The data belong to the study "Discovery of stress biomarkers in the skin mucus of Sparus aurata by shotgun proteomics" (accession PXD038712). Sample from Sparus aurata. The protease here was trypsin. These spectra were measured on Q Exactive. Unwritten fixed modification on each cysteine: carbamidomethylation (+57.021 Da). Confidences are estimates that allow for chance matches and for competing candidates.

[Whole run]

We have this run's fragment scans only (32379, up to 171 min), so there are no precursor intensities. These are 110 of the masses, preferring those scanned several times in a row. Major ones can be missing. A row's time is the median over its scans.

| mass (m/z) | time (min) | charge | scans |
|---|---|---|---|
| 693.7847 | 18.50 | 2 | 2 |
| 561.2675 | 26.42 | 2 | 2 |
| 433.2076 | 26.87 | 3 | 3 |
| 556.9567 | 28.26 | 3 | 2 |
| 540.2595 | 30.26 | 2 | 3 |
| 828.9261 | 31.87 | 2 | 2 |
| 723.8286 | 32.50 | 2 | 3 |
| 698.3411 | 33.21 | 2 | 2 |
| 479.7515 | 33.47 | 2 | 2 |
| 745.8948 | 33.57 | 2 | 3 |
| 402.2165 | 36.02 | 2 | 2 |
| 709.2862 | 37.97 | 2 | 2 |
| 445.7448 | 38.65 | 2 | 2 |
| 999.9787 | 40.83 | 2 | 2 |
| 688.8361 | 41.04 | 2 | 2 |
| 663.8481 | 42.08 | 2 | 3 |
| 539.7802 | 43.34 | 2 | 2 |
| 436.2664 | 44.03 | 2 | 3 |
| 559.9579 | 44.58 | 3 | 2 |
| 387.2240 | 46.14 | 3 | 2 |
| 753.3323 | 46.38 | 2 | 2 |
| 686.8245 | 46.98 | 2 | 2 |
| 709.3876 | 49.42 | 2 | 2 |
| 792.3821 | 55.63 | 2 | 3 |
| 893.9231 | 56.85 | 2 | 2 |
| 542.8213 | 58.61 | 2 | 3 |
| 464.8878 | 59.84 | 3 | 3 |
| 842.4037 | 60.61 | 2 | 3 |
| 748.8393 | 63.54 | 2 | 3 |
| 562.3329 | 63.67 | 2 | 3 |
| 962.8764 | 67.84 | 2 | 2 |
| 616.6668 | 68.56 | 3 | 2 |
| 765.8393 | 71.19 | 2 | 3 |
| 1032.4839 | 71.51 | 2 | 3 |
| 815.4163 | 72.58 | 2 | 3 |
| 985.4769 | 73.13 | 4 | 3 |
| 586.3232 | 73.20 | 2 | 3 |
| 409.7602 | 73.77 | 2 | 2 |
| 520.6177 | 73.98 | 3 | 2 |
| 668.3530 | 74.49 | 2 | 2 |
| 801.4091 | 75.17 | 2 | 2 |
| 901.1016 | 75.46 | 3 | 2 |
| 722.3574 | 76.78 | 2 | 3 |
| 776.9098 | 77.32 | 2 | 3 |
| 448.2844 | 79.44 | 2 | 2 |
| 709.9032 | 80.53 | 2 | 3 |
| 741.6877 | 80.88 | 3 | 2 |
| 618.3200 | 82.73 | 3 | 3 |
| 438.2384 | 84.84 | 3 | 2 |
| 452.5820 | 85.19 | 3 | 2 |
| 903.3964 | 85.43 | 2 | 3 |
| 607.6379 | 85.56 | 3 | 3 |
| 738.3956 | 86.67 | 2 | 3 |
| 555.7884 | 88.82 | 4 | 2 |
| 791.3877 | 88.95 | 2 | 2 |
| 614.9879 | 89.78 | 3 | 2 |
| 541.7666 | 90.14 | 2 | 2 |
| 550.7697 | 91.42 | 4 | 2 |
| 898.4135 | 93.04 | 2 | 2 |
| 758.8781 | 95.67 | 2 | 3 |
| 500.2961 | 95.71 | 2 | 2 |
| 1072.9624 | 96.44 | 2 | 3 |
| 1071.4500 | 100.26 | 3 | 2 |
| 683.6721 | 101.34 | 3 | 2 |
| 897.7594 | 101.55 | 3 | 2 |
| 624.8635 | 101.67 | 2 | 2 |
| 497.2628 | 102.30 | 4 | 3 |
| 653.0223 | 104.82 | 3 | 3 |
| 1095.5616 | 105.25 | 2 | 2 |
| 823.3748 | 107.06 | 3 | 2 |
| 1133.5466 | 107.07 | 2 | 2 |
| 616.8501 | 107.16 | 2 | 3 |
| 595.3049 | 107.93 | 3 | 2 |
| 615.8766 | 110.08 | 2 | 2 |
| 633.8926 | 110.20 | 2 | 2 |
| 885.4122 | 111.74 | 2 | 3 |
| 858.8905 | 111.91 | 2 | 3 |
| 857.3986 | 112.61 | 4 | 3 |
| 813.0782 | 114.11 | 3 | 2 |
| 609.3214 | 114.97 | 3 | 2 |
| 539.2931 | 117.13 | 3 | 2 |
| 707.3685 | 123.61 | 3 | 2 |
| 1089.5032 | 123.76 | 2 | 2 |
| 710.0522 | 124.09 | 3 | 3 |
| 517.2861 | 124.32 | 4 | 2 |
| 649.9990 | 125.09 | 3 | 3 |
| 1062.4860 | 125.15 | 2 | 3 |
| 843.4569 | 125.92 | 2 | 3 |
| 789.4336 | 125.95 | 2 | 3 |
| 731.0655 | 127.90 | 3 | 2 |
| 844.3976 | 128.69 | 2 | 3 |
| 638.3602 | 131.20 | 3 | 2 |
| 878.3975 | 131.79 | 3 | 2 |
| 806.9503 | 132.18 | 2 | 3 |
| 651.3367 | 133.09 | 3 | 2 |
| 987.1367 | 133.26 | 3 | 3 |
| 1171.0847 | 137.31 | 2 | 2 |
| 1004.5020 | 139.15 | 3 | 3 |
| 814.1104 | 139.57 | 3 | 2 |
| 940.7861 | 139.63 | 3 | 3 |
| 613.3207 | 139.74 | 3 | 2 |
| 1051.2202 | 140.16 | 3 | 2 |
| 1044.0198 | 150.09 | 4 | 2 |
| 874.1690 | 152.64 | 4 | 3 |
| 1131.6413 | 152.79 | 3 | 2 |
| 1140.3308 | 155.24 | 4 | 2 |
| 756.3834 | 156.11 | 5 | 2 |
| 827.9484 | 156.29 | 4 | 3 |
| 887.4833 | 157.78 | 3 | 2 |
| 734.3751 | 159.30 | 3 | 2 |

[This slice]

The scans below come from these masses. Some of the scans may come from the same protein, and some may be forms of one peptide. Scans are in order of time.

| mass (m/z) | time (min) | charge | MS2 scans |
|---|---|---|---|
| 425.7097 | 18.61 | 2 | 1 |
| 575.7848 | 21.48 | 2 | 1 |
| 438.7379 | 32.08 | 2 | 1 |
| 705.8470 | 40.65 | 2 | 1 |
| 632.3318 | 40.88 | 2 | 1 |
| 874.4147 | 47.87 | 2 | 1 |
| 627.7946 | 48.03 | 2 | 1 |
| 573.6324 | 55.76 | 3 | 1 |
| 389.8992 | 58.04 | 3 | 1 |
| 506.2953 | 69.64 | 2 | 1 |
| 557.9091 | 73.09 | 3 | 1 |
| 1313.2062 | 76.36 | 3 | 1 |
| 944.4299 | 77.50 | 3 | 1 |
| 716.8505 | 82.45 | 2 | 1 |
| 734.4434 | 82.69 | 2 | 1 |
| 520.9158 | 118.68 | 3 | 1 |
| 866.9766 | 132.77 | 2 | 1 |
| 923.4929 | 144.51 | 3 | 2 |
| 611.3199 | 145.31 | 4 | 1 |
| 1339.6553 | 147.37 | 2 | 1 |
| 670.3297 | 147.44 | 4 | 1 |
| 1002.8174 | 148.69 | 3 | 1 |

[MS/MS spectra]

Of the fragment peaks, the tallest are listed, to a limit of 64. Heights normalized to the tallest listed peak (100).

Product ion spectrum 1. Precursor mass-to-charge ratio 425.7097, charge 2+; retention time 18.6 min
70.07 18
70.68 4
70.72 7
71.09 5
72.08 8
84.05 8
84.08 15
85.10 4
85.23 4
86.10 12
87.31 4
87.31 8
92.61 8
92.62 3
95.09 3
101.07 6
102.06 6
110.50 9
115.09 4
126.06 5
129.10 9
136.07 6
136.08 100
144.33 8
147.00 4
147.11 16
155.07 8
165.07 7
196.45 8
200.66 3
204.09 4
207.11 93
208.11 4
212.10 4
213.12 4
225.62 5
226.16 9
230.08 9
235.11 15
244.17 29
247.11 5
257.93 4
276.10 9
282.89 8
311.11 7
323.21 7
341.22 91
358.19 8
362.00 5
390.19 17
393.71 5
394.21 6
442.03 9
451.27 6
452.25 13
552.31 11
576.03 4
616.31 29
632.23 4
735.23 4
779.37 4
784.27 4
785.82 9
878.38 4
Peak labels: 147.11 y_1+ | 244.17 y_2+ | 341.22 y_3+ | 616.31 y_5+ | 779.37 y_6+ | 390.19 y_6++ | 235.11 b_2+ | 129.10 y_1-H2O+ | 226.16 y_2-H2O+ | 323.21 y_3-H2O+ | 451.27 y_4-H2O+ | 452.25 y_4-NH3+ | 552.31 y_5-CH4SO+ | 358.19 y_6-CH4SO++ | 207.11 a_2+ | 393.71 precursor-CH4SO++ | 276.10 internal-M[+15.9949]Q | 311.11 internal-YM[+15.9949] | 70.07 P immonium | 84.05 Q-NH3 immonium | 84.08 K-NH3 immonium | 101.07 Q immonium | 136.08 Y immonium
Rank 1: AYM[+15.9949]QPPK [99%]

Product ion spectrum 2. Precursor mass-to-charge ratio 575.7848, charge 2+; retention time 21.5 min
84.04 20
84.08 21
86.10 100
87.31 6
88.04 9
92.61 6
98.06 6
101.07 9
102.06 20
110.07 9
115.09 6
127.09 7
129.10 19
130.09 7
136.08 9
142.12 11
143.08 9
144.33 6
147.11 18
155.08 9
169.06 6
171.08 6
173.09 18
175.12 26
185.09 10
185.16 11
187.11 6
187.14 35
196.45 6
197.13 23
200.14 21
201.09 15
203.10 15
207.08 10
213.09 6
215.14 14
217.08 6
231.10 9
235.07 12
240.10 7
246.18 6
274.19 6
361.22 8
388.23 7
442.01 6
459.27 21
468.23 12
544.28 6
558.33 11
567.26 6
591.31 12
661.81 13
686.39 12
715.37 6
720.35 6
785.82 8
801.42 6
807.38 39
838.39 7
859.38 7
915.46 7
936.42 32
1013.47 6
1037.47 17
Peak labels: 175.12 y_1+ | 361.22 y_3+ | 591.31 y_5+ | 720.35 y_6+ | 807.38 y_7+ | 936.42 y_8+ | 1037.47 y_9+ | 215.14 b_2+ | 197.13 b_2-H2O+ | 187.14 a_2+ | 84.04 E-H2O immonium | 86.10 L/I immonium | 102.06 E immonium
Rank 1: ITESETEVSR [99%]

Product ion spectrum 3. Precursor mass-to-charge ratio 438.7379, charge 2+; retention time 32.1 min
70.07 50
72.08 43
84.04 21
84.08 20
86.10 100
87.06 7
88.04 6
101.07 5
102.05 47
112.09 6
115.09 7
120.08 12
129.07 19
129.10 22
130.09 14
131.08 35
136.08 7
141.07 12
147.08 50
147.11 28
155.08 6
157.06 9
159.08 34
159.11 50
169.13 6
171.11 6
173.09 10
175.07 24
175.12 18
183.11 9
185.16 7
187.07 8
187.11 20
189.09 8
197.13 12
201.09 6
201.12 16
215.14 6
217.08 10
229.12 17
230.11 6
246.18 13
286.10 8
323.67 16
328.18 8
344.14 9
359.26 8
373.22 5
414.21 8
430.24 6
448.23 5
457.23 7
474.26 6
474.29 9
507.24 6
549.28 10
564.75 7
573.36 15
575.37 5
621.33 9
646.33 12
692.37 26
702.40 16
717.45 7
Peak labels: 147.11 y_1+ | 246.18 y_2+ | 359.26 y_3+ | 474.29 y_4+ | 573.36 y_5+ | 702.40 y_6+ | 175.07 b_2+ | 129.10 y_1-H2O+ | 130.09 y_1-NH3+ | 157.06 b_2-H2O+ | 286.10 b_3-H2O+ | 147.08 a_2+ | 328.18 internal-VDL | 344.14 internal-EVD | 457.23 internal-EVDL | 72.08 V immonium | 84.04 E-H2O immonium | 84.08 K-NH3 immonium | 86.10 L/I immonium | 88.04 D immonium | 102.05 E immonium
Rank 1: SSEVDLVK [90%]

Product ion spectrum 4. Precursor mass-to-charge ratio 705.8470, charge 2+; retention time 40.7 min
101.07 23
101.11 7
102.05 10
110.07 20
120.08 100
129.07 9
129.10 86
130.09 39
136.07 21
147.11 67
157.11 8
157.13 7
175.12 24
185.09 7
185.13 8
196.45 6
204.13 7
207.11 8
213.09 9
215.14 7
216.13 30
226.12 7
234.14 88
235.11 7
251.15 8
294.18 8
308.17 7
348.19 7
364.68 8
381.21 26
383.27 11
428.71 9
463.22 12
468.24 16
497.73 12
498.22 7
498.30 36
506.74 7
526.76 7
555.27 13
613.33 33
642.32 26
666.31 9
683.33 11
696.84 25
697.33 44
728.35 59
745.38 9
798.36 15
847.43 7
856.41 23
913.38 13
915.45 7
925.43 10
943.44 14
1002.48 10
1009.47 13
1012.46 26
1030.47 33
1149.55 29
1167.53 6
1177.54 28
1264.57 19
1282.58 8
Peak labels: 147.11 y_1+ | 234.14 y_2+ | 381.21 y_3+ | 468.24 y_4+ | 555.27 y_5+ | 683.33 y_6+ | 798.36 y_7+ | 913.38 y_8+ | 383.27 b_3+ | 498.30 b_4+ | 613.33 b_5+ | 728.35 b_6+ | 364.68 b_6++ | 856.41 b_7+ | 428.71 b_7++ | 943.44 b_8+ | 1030.47 b_9+ | 1177.54 b_10+ | 1264.57 b_11+ | 129.10 y_1-H2O+ | 130.09 y_1-NH3+ | 216.13 y_2-H2O+ | 666.31 y_6-NH3+ | 925.43 b_8-H2O+ | 463.22 b_8-H2O++ | 1012.46 b_9-H2O+ | 506.74 b_9-H2O++ | 915.45 a_8+ | 1002.48 a_9+ | 1149.55 a_10+ | 696.84 precursor-H2O++ | 697.33 precursor-NH3++ | 207.11 internal-SF-CO | 235.11 internal-SF | 101.07 Q immonium | 101.11 K immonium | 120.08 F immonium
Rank 1: RLLDDDQSSFSK [99%]

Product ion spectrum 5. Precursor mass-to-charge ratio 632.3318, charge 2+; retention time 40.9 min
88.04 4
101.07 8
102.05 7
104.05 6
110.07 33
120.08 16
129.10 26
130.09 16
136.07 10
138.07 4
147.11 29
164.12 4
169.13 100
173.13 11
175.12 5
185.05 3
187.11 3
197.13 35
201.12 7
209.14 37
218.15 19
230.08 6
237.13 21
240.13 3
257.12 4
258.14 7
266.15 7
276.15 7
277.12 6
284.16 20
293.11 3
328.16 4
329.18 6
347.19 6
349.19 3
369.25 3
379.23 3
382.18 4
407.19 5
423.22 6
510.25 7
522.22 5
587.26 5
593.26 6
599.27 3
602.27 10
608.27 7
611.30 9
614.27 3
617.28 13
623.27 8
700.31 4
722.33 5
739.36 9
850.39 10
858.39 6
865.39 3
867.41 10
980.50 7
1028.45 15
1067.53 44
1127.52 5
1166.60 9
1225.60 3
Peak labels: 147.11 y_1+ | 218.15 y_2+ | 347.19 y_3+ | 510.25 y_4+ | 611.30 y_5+ | 739.36 y_6+ | 867.41 y_7+ | 980.50 y_8+ | 1067.53 y_9+ | 1166.60 y_10+ | 197.13 b_2+ | 284.16 b_3+ | 129.10 y_1-H2O+ | 130.09 y_1-NH3+ | 201.12 y_2-NH3+ | 329.18 y_3-H2O+ | 722.33 y_6-NH3+ | 850.39 y_7-NH3+ | 266.15 b_3-H2O+ | 379.23 b_4-H2O+ | 169.13 a_2+ | 187.11 internal-VS | 257.12 internal-QQ | 293.11 internal-YE | 522.22 internal-QTYE | 101.07 Q immonium | 102.05 E immonium | 136.07 Y immonium
Rank 1: PVSLQQTYEAK [99%]

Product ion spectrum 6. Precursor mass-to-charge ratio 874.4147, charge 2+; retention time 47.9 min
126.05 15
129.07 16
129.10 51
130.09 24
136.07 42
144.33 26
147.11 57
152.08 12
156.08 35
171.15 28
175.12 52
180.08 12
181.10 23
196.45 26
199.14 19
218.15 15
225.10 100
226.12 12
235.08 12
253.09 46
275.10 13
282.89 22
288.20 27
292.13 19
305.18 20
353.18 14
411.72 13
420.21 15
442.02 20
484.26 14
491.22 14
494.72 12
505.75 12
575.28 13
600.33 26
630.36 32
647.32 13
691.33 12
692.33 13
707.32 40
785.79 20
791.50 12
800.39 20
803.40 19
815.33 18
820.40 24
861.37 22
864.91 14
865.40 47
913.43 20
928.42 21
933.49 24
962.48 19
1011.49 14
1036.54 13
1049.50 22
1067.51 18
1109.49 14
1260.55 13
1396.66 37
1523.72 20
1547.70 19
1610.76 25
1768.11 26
Peak labels: 147.11 y_1+ | 218.15 y_2+ | 305.18 y_3+ | 420.21 y_4+ | 707.32 y_7+ | 820.40 y_8+ | 933.49 y_9+ | 1523.72 y_14+ | 1610.76 y_15+ | 225.10 b_2+ | 815.33 b_7+ | 928.42 b_8+ | 129.10 y_1-H2O+ | 130.09 y_1-NH3+ | 865.40 precursor-H2O++
Rank 1: HSSECTLILTEGDSAK [99%]

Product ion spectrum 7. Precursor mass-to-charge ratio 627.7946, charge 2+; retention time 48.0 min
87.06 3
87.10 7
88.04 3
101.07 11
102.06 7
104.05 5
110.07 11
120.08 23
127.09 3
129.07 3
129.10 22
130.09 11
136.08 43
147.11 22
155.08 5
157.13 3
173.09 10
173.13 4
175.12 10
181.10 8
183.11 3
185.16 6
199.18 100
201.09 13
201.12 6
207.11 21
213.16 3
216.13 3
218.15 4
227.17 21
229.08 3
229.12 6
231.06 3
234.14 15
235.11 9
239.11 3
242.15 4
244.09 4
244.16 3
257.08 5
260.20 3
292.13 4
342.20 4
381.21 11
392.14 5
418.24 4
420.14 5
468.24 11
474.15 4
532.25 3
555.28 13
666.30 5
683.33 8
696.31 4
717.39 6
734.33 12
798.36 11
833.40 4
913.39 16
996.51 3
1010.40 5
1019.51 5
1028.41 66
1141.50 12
Compared with scan 4, the neutral mass is about 156.10 Da lighter. Shared peaks include scan 4's y_1+, y_2+, y_3+, y_4+, y_5+, y_6+, y_7+ and y_8+. Shifted by that mass: scan 4's b_3+ to 227.17 (b_2+ here), b_4+ to 342.20 (b_3+ here).
Peak labels: 147.11 y_1+ | 234.14 y_2+ | 381.21 y_3+ | 468.24 y_4+ | 555.28 y_5+ | 683.33 y_6+ | 798.36 y_7+ | 913.39 y_8+ | 1028.41 y_9+ | 1141.50 y_10+ | 227.17 b_2+ | 342.20 b_3+ | 129.10 y_1-H2O+ | 130.09 y_1-NH3+ | 216.13 y_2-H2O+ | 666.30 y_6-NH3+ | 1010.40 y_9-H2O+ | 199.18 a_2+ | 201.12 internal-LD-CO | 207.11 internal-SF-CO | 229.12 internal-LD | 231.06 internal-DD | 235.11 internal-SF | 244.09 internal-DQ | 474.15 internal-DDDQ | 88.04 D immonium | 101.07 Q immonium | 120.08 F immonium
Rank 1: LLDDDQSSFSK [99%]

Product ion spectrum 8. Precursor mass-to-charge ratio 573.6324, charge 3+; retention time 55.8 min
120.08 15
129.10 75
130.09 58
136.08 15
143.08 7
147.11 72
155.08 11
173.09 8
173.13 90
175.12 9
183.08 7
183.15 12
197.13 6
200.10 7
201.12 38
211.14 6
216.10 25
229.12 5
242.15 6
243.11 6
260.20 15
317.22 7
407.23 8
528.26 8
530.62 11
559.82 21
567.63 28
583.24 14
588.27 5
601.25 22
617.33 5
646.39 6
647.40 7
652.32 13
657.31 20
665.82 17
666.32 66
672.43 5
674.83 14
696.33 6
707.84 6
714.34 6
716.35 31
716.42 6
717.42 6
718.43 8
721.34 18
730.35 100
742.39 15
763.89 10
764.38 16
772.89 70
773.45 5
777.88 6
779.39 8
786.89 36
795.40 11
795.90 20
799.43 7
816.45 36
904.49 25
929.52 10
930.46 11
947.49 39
Peak labels: 147.11 y_1+ | 260.20 y_2+ | 559.82 y_9++ | 617.33 y_10++ | 530.62 y_13+++ | 601.25 b_5+ | 714.34 b_6+ | 528.26 b_9++ | 666.32 b_11++ | 730.35 b_12++ | 786.89 b_13++ | 129.10 y_1-H2O+ | 130.09 y_1-NH3+ | 183.08 b_2-H2O+ | 583.24 b_5-H2O+ | 696.33 b_6-H2O+ | 657.31 b_11-H2O++ | 721.34 b_12-H2O++ | 777.88 b_13-H2O++ | 173.09 a_2+ | 567.63 precursor-H2O+++ | 201.12 internal-DL-CO | 229.12 internal-DL | 242.15 internal-LQ | 120.08 F immonium
Rank 1: EAERDLQGRFEQLK [99%]

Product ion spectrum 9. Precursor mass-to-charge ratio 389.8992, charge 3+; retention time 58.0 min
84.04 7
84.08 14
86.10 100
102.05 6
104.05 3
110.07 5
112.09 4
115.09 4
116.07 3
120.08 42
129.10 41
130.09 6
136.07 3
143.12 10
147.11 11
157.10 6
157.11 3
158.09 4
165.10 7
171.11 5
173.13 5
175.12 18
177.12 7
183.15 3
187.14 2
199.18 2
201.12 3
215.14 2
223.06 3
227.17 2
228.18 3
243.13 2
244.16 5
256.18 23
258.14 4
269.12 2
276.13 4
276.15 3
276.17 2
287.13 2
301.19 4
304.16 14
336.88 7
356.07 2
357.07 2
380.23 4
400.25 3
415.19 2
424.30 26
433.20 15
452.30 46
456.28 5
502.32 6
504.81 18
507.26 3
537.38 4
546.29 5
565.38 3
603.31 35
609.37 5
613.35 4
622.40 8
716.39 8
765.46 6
Peak labels: 175.12 y_1+ | 304.16 y_2+ | 433.20 y_3+ | 546.29 y_4+ | 603.31 y_5+ | 716.39 y_6+ | 256.18 b_2+ | 177.12 b_3++ | 452.30 b_4+ | 565.38 b_5+ | 622.40 b_6+ | 157.11 y_1-H2O+ | 158.09 y_1-NH3+ | 287.13 y_2-NH3+ | 415.19 y_3-H2O+ | 120.08 b_2-NH3++ | 228.18 a_2+ | 424.30 a_4+ | 537.38 a_5+ | 143.12 internal-LG-CO | 171.11 internal-LG | 215.14 internal-LE-CO | 243.13 internal-LE | 84.04 E-H2O immonium | 86.10 L/I immonium | 102.05 E immonium | 112.09 R-NH3 immonium
Rank 1: RVPVLGLEER [99%]

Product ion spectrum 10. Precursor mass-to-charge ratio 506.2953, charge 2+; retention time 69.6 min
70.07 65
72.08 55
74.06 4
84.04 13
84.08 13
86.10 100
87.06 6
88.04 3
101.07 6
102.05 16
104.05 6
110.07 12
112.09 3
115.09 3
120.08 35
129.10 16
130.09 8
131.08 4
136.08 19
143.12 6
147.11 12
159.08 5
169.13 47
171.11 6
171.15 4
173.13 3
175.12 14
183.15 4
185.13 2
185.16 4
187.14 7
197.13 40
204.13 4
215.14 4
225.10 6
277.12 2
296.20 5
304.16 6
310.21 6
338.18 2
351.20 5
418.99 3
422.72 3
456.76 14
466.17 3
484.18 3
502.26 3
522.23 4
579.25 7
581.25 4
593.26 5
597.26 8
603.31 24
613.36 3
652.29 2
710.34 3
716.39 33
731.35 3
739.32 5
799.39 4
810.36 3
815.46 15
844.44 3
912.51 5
Against scan 9, this peptide measures about 156.10 Da lighter. Shared peaks include scan 9's y_1+, y_2+, y_5+ and y_6+. Moved by the same mass: that scan's b_4+ to 296.20 (b_3+ here).
Peak labels: 175.12 y_1+ | 304.16 y_2+ | 603.31 y_5+ | 716.39 y_6+ | 815.46 y_7+ | 912.51 y_8+ | 456.76 y_8++ | 197.13 b_2+ | 296.20 b_3+ | 169.13 a_2+ | 143.12 internal-LG-CO | 171.11 internal-LG | 310.21 internal-PVL | 70.07 P immonium | 72.08 V immonium | 84.04 E-H2O immonium | 86.10 L/I immonium | 102.05 E immonium | 112.09 R-NH3 immonium
Rank 1: VPVLGLEER [99%]
Further peaks fit a co-eluting peptide: SHDGSLLASADDFGK [z=3] - 147.11 y_1+ | 204.13 y_2+ | 225.10 b_2+ | 351.20 y_3+ | 484.18 b_5+ | 581.25 y_5+ | 597.26 b_6+ | 652.29 y_6+ | 710.34 b_7+ | 739.32 y_7+ | 810.36 y_8+

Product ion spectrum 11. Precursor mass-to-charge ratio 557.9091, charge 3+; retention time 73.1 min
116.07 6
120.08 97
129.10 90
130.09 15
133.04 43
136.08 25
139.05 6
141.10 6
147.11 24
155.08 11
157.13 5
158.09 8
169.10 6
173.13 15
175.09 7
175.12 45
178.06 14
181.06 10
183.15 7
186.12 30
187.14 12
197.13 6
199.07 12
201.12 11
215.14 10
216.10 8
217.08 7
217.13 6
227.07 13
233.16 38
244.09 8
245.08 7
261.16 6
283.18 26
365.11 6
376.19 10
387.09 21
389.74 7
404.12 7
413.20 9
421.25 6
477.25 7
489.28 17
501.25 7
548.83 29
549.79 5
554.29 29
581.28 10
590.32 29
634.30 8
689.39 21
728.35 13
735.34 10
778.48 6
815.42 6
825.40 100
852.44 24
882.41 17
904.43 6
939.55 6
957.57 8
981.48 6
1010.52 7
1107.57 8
Peak labels: 175.12 y_1+ | 421.25 y_3+ | 581.28 y_4+ | 728.35 y_5+ | 825.40 y_6+ | 413.20 y_6++ | 477.25 y_7++ | 1010.52 y_8+ | 1107.57 y_9+ | 554.29 y_9++ | 634.30 y_10++ | 245.08 b_2+ | 158.09 y_1-NH3+ | 227.07 b_2-H2O+ | 387.09 b_3-H2O+ | 217.08 a_2+ | 283.18 internal-PGK | 120.08 F immonium | 133.04 C(cam) immonium
Rank 1: EDCCPGKPFCVFR [99%]

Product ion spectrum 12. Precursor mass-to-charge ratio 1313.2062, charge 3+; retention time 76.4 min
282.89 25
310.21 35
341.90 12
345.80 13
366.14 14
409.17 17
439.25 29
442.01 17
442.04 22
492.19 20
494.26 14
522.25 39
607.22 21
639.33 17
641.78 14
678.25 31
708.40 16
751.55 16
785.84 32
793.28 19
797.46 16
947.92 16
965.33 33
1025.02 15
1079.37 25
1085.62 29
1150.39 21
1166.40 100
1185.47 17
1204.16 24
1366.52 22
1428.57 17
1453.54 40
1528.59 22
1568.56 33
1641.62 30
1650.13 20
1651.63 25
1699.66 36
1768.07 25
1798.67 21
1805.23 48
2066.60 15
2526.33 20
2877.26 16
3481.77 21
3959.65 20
Peak labels: 492.19 y_4+ | 607.22 y_5+ | 678.25 y_6+ | 793.28 y_7+ | 965.33 y_9+ | 1079.37 y_10+ | 1166.40 y_11+ | 1366.52 y_13+ | 1453.54 y_14+ | 1568.56 y_15+ | 1650.13 y_32++ | 1699.66 y_33++ | 639.33 b_6+ | 1641.62 y_32-NH3++ | 409.17 b_4-H2O+ | 522.25 b_5-H2O+ | 310.21 internal-PLV | 439.25 internal-EPLV
Rank 1: EAEPLVEDAEATSHTDAGDTTTQDSSISNGDDADDDDK [90%]

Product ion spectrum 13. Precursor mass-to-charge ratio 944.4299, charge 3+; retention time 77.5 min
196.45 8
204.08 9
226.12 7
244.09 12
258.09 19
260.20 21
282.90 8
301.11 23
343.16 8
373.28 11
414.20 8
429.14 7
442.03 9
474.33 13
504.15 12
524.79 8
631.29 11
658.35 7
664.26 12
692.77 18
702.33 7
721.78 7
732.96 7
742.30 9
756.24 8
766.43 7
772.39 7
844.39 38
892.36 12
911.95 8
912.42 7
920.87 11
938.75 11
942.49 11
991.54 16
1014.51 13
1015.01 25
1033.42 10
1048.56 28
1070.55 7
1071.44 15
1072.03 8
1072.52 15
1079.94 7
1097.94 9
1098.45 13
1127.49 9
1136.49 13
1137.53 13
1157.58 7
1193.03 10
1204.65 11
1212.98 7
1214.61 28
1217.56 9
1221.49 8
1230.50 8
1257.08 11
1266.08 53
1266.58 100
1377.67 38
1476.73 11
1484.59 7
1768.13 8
Peak labels: 260.20 y_2+ | 373.28 y_3+ | 474.33 y_4+ | 766.43 y_6+ | 991.54 y_8+ | 1048.56 y_9+ | 524.79 y_9++ | 1204.65 y_11+ | 1014.51 y_18++ | 1072.03 y_19++ | 1137.53 y_20++ | 1217.56 y_21++ | 1266.08 y_22++ | 844.39 y_22+++ | 301.11 b_3+ | 892.36 b_16++ | 920.87 b_17++ | 1033.42 b_19++ | 1097.94 b_20++ | 658.35 y_12-H2O++ | 1257.08 y_22-H2O++ | 1221.49 b_22-NH3++ | 938.75 precursor-NH3+++ | 244.09 internal-GEG | 343.16 internal-GEGV | 504.15 internal-PCMD | 756.24 internal-PCMDHD | 1015.01 y_18++ isotope | 1072.52 y_19++ isotope | 1098.45 b_20++ isotope | 1266.58 y_22++ isotope
Rank 1: DGQPCMDHDRQTGEGVGPQEYTLIK [99%]

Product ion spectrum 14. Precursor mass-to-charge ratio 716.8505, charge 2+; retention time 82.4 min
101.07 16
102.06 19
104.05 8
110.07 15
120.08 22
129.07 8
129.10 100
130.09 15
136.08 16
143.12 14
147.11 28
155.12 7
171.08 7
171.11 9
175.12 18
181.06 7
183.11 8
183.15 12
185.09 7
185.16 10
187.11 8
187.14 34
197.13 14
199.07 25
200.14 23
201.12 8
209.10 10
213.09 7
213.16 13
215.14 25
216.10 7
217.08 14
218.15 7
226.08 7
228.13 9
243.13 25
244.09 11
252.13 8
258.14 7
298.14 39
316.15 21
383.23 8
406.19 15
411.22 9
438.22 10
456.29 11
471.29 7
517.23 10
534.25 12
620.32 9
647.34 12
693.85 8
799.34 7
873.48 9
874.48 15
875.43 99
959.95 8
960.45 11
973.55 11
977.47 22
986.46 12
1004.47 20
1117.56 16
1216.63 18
Peak labels: 147.11 y_1+ | 406.19 y_4+ | 534.25 y_5+ | 647.34 y_6+ | 875.43 y_8+ | 438.22 y_8++ | 1004.47 y_9+ | 1117.56 y_10+ | 1216.63 y_11+ | 217.08 b_2+ | 316.15 b_3+ | 129.10 y_1-H2O+ | 130.09 y_1-NH3+ | 517.23 y_5-NH3+ | 986.46 y_9-H2O+ | 199.07 b_2-H2O+ | 298.14 b_3-H2O+ | 411.22 b_4-H2O+ | 102.06 a_1+ | 101.07 Q immonium | 104.05 M immonium
Rank 1: ESVLEPMLQGSDK [99%]

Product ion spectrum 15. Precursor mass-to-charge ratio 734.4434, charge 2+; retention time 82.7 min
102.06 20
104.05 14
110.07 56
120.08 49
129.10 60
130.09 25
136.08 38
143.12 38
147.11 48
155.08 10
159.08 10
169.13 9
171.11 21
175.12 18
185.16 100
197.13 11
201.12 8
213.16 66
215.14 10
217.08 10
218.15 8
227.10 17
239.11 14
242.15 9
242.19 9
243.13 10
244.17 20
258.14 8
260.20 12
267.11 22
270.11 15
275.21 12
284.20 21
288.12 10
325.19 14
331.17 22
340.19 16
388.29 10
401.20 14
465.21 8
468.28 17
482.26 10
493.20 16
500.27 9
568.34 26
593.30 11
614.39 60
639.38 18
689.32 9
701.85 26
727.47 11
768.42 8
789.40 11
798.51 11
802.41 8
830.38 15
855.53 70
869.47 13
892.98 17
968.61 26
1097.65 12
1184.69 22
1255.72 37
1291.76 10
Peak labels: 147.11 y_1+ | 275.21 y_2+ | 388.29 y_3+ | 614.39 y_5+ | 727.47 y_6+ | 798.51 y_7+ | 855.53 y_8+ | 968.61 y_9+ | 1097.65 y_10+ | 1184.69 y_11+ | 1255.72 y_12+ | 213.16 b_2+ | 284.20 b_3+ | 500.27 b_5+ | 129.10 y_1-H2O+ | 130.09 y_1-NH3+ | 482.26 b_5-H2O+ | 185.16 a_2+ | 143.12 internal-LG-CO | 159.08 internal-AS | 171.11 internal-LG | 215.14 internal-EL-CO | 217.08 internal-SE | 227.10 internal-PE | 242.15 internal-LGA | 242.19 internal-LK | 243.13 internal-EL | 270.11 internal-ASE-H2O | 288.12 internal-ASE | 340.19 internal-LPE | 401.20 internal-IASE | 468.28 internal-PELK | 102.06 E immonium
Rank 1: VIASELGALPELKK [99%]

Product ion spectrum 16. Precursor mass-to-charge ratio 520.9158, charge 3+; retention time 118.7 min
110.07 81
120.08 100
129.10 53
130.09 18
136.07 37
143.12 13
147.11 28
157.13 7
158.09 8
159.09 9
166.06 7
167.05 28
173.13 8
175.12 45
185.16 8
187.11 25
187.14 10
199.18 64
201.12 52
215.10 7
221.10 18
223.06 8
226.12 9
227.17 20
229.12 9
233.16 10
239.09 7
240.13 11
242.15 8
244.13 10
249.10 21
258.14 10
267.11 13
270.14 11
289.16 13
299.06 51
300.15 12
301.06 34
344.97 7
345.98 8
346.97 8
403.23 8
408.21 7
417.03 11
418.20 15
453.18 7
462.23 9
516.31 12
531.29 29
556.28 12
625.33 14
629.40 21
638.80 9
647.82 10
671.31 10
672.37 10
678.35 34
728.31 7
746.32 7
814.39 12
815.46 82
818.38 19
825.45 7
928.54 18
Peak labels: 175.12 y_1+ | 289.16 y_3+ | 418.20 y_4+ | 531.29 y_5+ | 678.35 y_6+ | 408.21 y_7++ | 647.82 y_11++ | 267.11 b_2+ | 746.32 b_6+ | 158.09 y_1-NH3+ | 249.10 b_2-H2O+ | 453.18 b_4-H2O+ | 728.31 b_6-H2O+ | 300.15 internal-IEG | 110.07 H immonium | 120.08 F immonium
Rank 1: EHGFFQHFIEGGR [99%]
Further peaks fit a co-eluting peptide: LLGELLLDR [z=2] - 227.17 b_2+ | 403.23 y_3+ | 516.31 y_4+ | 629.40 y_5+ | 815.46 y_7+ | 928.54 y_8+

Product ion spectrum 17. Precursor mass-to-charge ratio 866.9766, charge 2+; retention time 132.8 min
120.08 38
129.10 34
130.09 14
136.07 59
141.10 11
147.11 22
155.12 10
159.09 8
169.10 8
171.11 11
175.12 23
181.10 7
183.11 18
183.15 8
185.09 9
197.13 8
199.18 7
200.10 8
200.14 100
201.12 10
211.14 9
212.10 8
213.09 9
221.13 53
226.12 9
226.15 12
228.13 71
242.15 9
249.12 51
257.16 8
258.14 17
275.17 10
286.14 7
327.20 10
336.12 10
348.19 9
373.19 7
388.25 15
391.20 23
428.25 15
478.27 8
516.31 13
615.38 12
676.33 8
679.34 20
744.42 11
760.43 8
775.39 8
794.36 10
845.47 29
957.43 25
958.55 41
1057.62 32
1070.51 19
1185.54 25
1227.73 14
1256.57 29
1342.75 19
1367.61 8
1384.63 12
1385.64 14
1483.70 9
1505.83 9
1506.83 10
Peak labels: 147.11 y_1+ | 275.17 y_2+ | 388.25 y_3+ | 516.31 y_4+ | 615.38 y_5+ | 744.42 y_6+ | 845.47 y_7+ | 958.55 y_8+ | 1057.62 y_9+ | 1227.73 y_11+ | 1342.75 y_12+ | 228.13 b_2+ | 391.20 b_3+ | 676.33 b_6+ | 775.39 b_7+ | 129.10 y_1-H2O+ | 130.09 y_1-NH3+ | 257.16 y_2-H2O+ | 258.14 y_2-NH3+ | 373.19 b_3-H2O+ | 200.14 a_2+ | 171.11 internal-GL | 242.15 internal-QI | 286.14 internal-DGL | 336.12 internal-YDG | 136.07 Y immonium
Rank 1: NLYDGLVLTEVQIQK [99%]

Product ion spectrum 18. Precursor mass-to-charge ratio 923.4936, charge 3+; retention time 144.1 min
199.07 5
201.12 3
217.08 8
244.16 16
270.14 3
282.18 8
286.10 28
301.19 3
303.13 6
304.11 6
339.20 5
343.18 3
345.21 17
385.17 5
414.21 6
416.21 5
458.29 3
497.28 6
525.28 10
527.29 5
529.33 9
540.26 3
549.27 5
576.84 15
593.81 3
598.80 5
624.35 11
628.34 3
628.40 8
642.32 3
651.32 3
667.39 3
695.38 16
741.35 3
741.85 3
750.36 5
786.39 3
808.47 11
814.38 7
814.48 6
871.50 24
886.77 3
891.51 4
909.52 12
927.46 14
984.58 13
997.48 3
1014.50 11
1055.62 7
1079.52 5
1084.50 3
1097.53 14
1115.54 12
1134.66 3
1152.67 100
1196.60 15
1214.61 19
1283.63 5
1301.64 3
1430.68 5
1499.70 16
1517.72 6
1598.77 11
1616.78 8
Peak labels: no ion series assigned
Rank 1: none found

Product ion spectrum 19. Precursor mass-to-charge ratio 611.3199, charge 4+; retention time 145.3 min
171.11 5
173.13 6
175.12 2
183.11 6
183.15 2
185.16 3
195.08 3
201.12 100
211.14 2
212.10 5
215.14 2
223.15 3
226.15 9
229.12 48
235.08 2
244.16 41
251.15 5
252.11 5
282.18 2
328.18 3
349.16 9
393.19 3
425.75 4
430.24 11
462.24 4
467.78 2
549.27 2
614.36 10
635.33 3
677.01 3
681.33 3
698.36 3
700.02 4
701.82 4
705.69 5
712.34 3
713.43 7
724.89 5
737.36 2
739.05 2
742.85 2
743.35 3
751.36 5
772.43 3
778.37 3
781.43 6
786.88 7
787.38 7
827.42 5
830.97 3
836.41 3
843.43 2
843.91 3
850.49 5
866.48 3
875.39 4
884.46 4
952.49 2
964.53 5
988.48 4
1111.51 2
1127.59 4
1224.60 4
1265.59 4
Peak labels: 244.16 y_2+ | 430.24 y_3+ | 614.36 y_5+ | 713.43 y_6+ | 850.49 y_7+ | 425.75 y_7++ | 964.53 y_8+ | 1127.59 y_9+ | 827.42 y_13++ | 952.49 y_15++ | 635.33 y_15+++ | 705.69 y_17+++ | 229.12 b_2+ | 328.18 b_3+ | 226.15 y_2-H2O+ | 201.12 a_2+ | 171.11 internal-VA | 212.10 internal-PN | 223.15 internal-HL-CO | 251.15 internal-HL | 252.11 internal-NH | 349.16 internal-PNH | 462.24 internal-PNHL | 549.27 internal-PNHLS | 712.34 internal-PNHLSY
Rank 1: DLVPNHLSYYLYNHVAIWPK [99%]

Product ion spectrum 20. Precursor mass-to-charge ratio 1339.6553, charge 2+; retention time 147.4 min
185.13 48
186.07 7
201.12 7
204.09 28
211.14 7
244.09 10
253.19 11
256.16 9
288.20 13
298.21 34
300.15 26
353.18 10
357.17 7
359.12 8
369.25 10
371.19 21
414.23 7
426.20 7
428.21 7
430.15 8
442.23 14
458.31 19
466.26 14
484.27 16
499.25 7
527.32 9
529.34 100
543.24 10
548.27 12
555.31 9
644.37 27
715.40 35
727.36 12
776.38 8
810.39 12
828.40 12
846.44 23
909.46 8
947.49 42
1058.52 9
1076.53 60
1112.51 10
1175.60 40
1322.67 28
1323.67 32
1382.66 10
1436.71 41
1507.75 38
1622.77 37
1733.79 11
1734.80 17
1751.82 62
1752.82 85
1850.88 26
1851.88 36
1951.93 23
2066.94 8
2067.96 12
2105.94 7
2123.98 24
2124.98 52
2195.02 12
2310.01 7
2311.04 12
Peak labels: 288.20 y_2+ | 458.31 y_4+ | 529.34 y_5+ | 644.37 y_6+ | 715.40 y_7+ | 846.44 y_8+ | 947.49 y_9+ | 1076.53 y_10+ | 1175.60 y_11+ | 1322.67 y_12+ | 1436.71 y_13+ | 1507.75 y_14+ | 1622.77 y_15+ | 1751.82 y_16+ | 1850.88 y_17+ | 1951.93 y_18+ | 2066.94 y_19+ | 2123.98 y_20+ | 2195.02 y_21+ | 185.13 b_2+ | 298.21 b_3+ | 369.25 b_4+ | 484.27 b_5+ | 555.31 b_6+ | 727.36 b_8+ | 828.40 b_9+ | 1058.52 y_10-H2O+ | 1733.79 y_16-H2O+ | 1734.80 y_16-NH3+ | 466.26 b_5-H2O+ | 810.39 b_9-H2O+ | 909.46 b_10-H2O+ | 527.32 a_6+ | 201.12 internal-TV | 244.09 internal-DAG | 256.16 internal-ALA | 300.15 internal-LAD | 357.17 internal-DAGI | 359.12 internal-DAGD | 371.19 internal-ALAD | 430.15 internal-EDAN | 1323.67 y_12+ isotope | 1752.82 y_16+ isotope | 1851.88 y_17+ isotope | 2124.98 y_20+ isotope
Rank 1: LALADAGDTVEDANFVETMADAGILR [99%]

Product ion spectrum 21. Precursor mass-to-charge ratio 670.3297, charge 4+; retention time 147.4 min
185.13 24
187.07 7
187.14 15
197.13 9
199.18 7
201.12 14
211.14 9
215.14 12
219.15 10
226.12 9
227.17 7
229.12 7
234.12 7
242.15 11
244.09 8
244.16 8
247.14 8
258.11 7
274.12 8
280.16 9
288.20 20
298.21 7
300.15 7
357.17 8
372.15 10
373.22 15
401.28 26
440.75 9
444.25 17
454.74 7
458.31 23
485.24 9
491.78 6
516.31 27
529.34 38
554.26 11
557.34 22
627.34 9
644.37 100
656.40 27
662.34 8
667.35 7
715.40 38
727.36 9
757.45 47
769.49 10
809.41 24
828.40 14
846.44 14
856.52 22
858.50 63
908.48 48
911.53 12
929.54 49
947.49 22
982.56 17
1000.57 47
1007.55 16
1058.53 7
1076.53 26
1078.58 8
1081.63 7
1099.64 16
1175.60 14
Same neutral mass as scan 20, in a different charge state and at about the same time. Recurring here: that scan's y_4+, y_5+, y_6+, y_7+, y_8+, y_9+, y_10+ and y_11+.
Peak labels: 288.20 y_2+ | 401.28 y_3+ | 458.31 y_4+ | 529.34 y_5+ | 644.37 y_6+ | 715.40 y_7+ | 846.44 y_8+ | 947.49 y_9+ | 1076.53 y_10+ | 1175.60 y_11+ | 185.13 b_2+ | 298.21 b_3+ | 727.36 b_8+ | 828.40 b_9+ | 627.34 y_6-NH3+ | 1058.53 y_10-H2O+ | 242.15 internal-AGI | 244.09 internal-DAG | 258.11 internal-ADA | 300.15 internal-LAD | 357.17 internal-DAGI
Rank 1: LALADAGDTVEDANFVETMADAGILR [99%]

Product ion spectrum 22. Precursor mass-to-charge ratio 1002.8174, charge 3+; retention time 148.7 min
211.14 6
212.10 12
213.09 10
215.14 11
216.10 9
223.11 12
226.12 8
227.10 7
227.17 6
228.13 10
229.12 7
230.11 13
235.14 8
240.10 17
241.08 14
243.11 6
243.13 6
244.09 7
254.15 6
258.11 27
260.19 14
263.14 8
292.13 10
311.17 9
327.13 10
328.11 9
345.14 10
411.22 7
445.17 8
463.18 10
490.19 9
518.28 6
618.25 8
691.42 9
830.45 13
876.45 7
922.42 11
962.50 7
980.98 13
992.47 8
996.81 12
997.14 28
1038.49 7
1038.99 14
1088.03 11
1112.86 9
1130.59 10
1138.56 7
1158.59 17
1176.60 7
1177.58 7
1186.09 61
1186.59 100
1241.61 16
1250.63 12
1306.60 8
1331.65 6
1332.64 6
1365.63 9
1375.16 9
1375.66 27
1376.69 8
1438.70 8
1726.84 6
Peak labels: 260.19 y_2+ | 518.28 y_4+ | 1138.56 y_9+ | 980.98 y_15++ | 1038.49 y_16++ | 1088.03 y_17++ | 1186.09 y_19++ | 1331.65 y_21++ | 1375.16 y_22++ | 258.11 b_2+ | 345.14 b_3+ | 1177.58 y_19-NH3++ | 1241.61 y_20-NH3++ | 240.10 b_2-H2O+ | 241.08 b_2-NH3+ | 327.13 b_3-H2O+ | 328.11 b_3-NH3+ | 490.19 b_4-H2O+ | 618.25 b_5-H2O+ | 230.11 a_2+ | 996.81 precursor-H2O+++ | 997.14 precursor-NH3+++ | 215.14 internal-EL-CO | 226.12 internal-QP | 229.12 internal-ID | 243.13 internal-EL | 292.13 internal-YQ | 411.22 internal-PVVD | 1038.99 y_16++ isotope | 1186.59 y_19++ isotope | 1375.66 y_22++ isotope
Rank 1: QESYQPVVDYIDRQFESYLQEELK [90%]

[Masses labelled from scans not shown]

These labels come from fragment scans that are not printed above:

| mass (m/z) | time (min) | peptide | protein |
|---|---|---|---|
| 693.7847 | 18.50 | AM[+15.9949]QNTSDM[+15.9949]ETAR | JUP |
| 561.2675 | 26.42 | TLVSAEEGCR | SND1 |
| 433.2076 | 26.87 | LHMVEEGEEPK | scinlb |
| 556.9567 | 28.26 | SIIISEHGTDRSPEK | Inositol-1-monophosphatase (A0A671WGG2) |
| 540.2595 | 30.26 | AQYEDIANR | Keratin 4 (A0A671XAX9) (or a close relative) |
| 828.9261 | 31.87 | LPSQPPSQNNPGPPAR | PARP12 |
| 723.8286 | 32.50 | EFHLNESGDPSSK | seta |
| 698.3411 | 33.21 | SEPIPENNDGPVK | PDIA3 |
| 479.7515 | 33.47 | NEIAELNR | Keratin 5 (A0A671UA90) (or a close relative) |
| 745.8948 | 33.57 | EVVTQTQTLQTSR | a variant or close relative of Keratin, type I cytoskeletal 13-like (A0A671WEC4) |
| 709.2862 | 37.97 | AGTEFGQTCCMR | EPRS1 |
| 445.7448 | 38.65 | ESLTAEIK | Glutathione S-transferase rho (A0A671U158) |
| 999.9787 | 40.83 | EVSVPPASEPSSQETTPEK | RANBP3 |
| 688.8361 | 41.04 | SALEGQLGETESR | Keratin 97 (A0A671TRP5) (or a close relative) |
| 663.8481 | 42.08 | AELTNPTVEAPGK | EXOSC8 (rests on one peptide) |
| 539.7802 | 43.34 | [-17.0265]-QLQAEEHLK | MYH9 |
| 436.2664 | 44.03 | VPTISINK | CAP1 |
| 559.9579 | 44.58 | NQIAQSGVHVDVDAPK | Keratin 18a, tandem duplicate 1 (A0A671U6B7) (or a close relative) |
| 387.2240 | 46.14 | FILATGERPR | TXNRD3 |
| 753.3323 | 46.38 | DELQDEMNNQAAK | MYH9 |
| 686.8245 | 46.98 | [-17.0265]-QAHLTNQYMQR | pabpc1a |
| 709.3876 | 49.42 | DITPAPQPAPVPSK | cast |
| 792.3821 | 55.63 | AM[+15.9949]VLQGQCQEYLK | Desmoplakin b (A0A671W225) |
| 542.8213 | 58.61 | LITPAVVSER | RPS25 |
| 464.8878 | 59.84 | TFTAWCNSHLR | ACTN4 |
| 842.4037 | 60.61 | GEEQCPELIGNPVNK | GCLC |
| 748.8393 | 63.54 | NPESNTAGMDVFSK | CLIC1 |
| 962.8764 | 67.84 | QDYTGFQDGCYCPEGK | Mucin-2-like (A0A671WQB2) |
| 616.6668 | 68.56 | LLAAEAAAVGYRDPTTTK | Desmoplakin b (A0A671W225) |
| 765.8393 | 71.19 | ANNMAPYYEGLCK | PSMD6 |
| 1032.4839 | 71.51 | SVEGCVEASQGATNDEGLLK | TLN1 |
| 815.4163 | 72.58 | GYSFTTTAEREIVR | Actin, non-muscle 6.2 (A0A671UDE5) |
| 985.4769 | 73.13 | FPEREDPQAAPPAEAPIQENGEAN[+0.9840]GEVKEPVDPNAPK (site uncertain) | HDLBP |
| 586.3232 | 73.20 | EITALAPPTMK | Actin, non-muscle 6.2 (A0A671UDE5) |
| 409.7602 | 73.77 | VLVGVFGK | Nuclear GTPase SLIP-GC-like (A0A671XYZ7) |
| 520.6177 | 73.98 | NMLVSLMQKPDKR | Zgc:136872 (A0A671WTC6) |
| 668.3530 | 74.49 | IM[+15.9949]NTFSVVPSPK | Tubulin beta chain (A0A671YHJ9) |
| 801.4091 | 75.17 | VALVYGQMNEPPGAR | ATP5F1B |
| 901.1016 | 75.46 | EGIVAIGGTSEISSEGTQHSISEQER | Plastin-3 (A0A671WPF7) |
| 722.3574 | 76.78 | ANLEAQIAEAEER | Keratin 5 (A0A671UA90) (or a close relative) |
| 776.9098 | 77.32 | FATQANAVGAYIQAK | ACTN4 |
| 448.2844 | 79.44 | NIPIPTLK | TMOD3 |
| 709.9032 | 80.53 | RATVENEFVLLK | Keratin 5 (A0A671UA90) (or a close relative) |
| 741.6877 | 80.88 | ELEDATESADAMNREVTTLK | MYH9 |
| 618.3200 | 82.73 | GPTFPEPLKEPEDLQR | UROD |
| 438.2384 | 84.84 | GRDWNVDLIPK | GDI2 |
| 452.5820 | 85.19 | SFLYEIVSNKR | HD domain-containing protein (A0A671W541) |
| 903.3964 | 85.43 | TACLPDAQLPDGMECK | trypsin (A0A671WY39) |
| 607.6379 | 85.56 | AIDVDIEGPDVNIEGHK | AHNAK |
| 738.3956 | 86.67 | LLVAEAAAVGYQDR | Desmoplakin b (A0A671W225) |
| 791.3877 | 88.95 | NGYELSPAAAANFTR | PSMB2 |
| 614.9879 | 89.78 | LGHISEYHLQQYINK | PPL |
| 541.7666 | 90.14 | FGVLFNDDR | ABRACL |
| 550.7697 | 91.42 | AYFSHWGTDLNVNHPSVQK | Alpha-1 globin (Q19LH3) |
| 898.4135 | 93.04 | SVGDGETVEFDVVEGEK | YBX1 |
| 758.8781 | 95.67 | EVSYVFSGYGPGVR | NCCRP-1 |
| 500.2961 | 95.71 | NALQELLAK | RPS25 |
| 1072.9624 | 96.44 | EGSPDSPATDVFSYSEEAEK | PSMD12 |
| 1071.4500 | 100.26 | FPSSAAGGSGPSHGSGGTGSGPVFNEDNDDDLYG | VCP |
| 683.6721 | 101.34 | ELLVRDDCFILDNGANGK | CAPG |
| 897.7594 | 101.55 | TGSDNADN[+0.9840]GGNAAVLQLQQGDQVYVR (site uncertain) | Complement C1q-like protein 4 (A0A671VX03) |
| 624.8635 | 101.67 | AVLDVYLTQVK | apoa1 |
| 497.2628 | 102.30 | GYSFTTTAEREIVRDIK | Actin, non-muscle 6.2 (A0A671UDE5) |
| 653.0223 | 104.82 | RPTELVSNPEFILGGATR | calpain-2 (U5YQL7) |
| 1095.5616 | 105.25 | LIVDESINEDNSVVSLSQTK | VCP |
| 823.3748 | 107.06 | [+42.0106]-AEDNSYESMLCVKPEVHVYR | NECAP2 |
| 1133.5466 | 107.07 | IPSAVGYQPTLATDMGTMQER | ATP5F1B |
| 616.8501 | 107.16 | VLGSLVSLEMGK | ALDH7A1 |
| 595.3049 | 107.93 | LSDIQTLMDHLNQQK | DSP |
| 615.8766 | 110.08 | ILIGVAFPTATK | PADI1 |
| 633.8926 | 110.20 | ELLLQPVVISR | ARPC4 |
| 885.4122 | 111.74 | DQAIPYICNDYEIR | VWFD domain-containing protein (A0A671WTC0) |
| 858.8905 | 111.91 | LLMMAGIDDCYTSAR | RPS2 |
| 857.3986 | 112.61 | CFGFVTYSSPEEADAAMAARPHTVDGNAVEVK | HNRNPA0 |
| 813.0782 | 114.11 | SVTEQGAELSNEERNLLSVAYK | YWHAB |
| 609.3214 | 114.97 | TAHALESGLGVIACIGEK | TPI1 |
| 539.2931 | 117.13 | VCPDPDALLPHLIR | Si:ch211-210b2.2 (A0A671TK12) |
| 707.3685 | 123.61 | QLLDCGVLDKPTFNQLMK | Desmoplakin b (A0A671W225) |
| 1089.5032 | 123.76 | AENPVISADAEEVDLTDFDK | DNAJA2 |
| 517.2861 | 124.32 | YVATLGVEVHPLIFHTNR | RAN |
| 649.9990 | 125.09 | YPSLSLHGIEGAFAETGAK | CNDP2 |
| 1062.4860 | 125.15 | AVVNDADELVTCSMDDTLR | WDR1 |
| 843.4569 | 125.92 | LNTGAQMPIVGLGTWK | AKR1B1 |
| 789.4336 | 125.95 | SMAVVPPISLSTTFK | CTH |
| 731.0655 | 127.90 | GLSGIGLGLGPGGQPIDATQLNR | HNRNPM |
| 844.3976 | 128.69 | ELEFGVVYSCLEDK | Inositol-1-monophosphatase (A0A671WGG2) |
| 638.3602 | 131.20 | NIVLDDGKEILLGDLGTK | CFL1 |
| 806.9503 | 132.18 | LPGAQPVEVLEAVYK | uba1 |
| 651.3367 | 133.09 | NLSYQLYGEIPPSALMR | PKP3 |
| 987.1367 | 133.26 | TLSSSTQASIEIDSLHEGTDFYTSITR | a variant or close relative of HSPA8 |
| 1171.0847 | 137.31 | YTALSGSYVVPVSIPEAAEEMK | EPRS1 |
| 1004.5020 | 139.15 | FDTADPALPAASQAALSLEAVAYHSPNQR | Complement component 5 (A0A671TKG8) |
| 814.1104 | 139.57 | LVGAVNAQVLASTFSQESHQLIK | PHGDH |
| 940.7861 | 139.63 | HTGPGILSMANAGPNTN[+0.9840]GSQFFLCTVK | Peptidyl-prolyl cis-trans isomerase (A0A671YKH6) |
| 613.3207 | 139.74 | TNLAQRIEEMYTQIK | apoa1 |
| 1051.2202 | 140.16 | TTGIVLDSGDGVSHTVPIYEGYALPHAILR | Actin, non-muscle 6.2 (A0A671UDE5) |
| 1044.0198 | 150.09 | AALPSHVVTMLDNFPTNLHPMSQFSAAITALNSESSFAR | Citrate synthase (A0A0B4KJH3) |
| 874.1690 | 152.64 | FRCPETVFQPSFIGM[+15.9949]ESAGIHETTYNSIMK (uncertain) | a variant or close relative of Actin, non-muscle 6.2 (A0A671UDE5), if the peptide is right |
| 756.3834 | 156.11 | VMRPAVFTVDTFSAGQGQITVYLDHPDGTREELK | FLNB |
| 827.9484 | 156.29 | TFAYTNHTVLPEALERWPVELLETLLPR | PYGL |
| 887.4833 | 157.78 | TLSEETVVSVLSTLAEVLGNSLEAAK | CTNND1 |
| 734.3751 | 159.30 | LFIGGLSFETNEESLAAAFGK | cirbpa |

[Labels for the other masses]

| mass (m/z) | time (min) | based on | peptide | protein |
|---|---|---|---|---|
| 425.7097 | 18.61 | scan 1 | AYM[+15.9949]QPPK | LARS1 |
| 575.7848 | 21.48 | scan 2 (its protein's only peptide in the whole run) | ITESETEVSR | LMNA (rests on one peptide) |
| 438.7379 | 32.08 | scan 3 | SSEVDLVK | - |
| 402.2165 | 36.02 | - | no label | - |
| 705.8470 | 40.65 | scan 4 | RLLDDDQSSFSK | SEPTIN10 |
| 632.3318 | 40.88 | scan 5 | PVSLQQTYEAK | SEPTIN10 |
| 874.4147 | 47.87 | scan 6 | HSSECTLILTEGDSAK | TOP2B |
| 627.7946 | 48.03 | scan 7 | LLDDDQSSFSK | SEPTIN10 |
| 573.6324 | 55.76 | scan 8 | EAERDLQGRFEQLK | SEPTIN10 |
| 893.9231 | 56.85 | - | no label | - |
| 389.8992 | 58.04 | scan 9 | RVPVLGLEER | LARS1 |
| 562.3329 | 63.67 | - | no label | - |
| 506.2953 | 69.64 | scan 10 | VPVLGLEER | LARS1 |
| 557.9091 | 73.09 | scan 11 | EDCCPGKPFCVFR | LARS1 |
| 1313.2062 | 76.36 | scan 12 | EAEPLVEDAEATSHTDAGDTTTQDSSISNGDDADDDDK | UBFD1 |
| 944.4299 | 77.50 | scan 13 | DGQPCMDHDRQTGEGVGPQEYTLIK | LARS1 |
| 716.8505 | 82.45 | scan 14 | ESVLEPMLQGSDK | TOP2B |
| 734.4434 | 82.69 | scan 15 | VIASELGALPELKK | LARS1 |
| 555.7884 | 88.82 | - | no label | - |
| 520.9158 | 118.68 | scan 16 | EHGFFQHFIEGGR | OTUB1 |
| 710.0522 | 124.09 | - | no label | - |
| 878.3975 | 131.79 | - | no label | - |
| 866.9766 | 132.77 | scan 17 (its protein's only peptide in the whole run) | NLYDGLVLTEVQIQK | GRPEL1 (rests on one peptide) |
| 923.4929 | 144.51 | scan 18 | no label | - |
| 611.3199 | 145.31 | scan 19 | DLVPNHLSYYLYNHVAIWPK | LARS1 |
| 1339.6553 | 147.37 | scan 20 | LALADAGDTVEDANFVETMADAGILR | LARS1 |
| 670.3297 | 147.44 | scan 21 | LALADAGDTVEDANFVETMADAGILR | LARS1 |
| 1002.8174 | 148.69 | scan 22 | QESYQPVVDYIDRQFESYLQEELK | SEPTIN10 |
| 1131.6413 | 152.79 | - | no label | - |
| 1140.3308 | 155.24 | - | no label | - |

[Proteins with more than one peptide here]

- Scans 1, 9, 10, 11, 13, 15, 19, 20 and 21: 8 peptides of Leucine--tRNA ligase, cytoplasmic (LARS1, A0A671UWT6). These scans cover residues 247-271, 686-705, 751-776, 925-931, 981-994, 1060-1072 and 1137-1146 of its 1186 residues.
- Scans 4, 5, 7, 8 and 22: 5 peptides of Septin (SEPTIN10, A0A671WK05). These scans cover residues 112-135, 317-327, 359-372 and 387-398 of its 431 residues.
- Scans 6 and 14: 2 peptides of DNA topoisomerase 2 (TOP2B, A0A671W9N2). These scans cover residues 460-475 and 946-958 of its 1358 residues.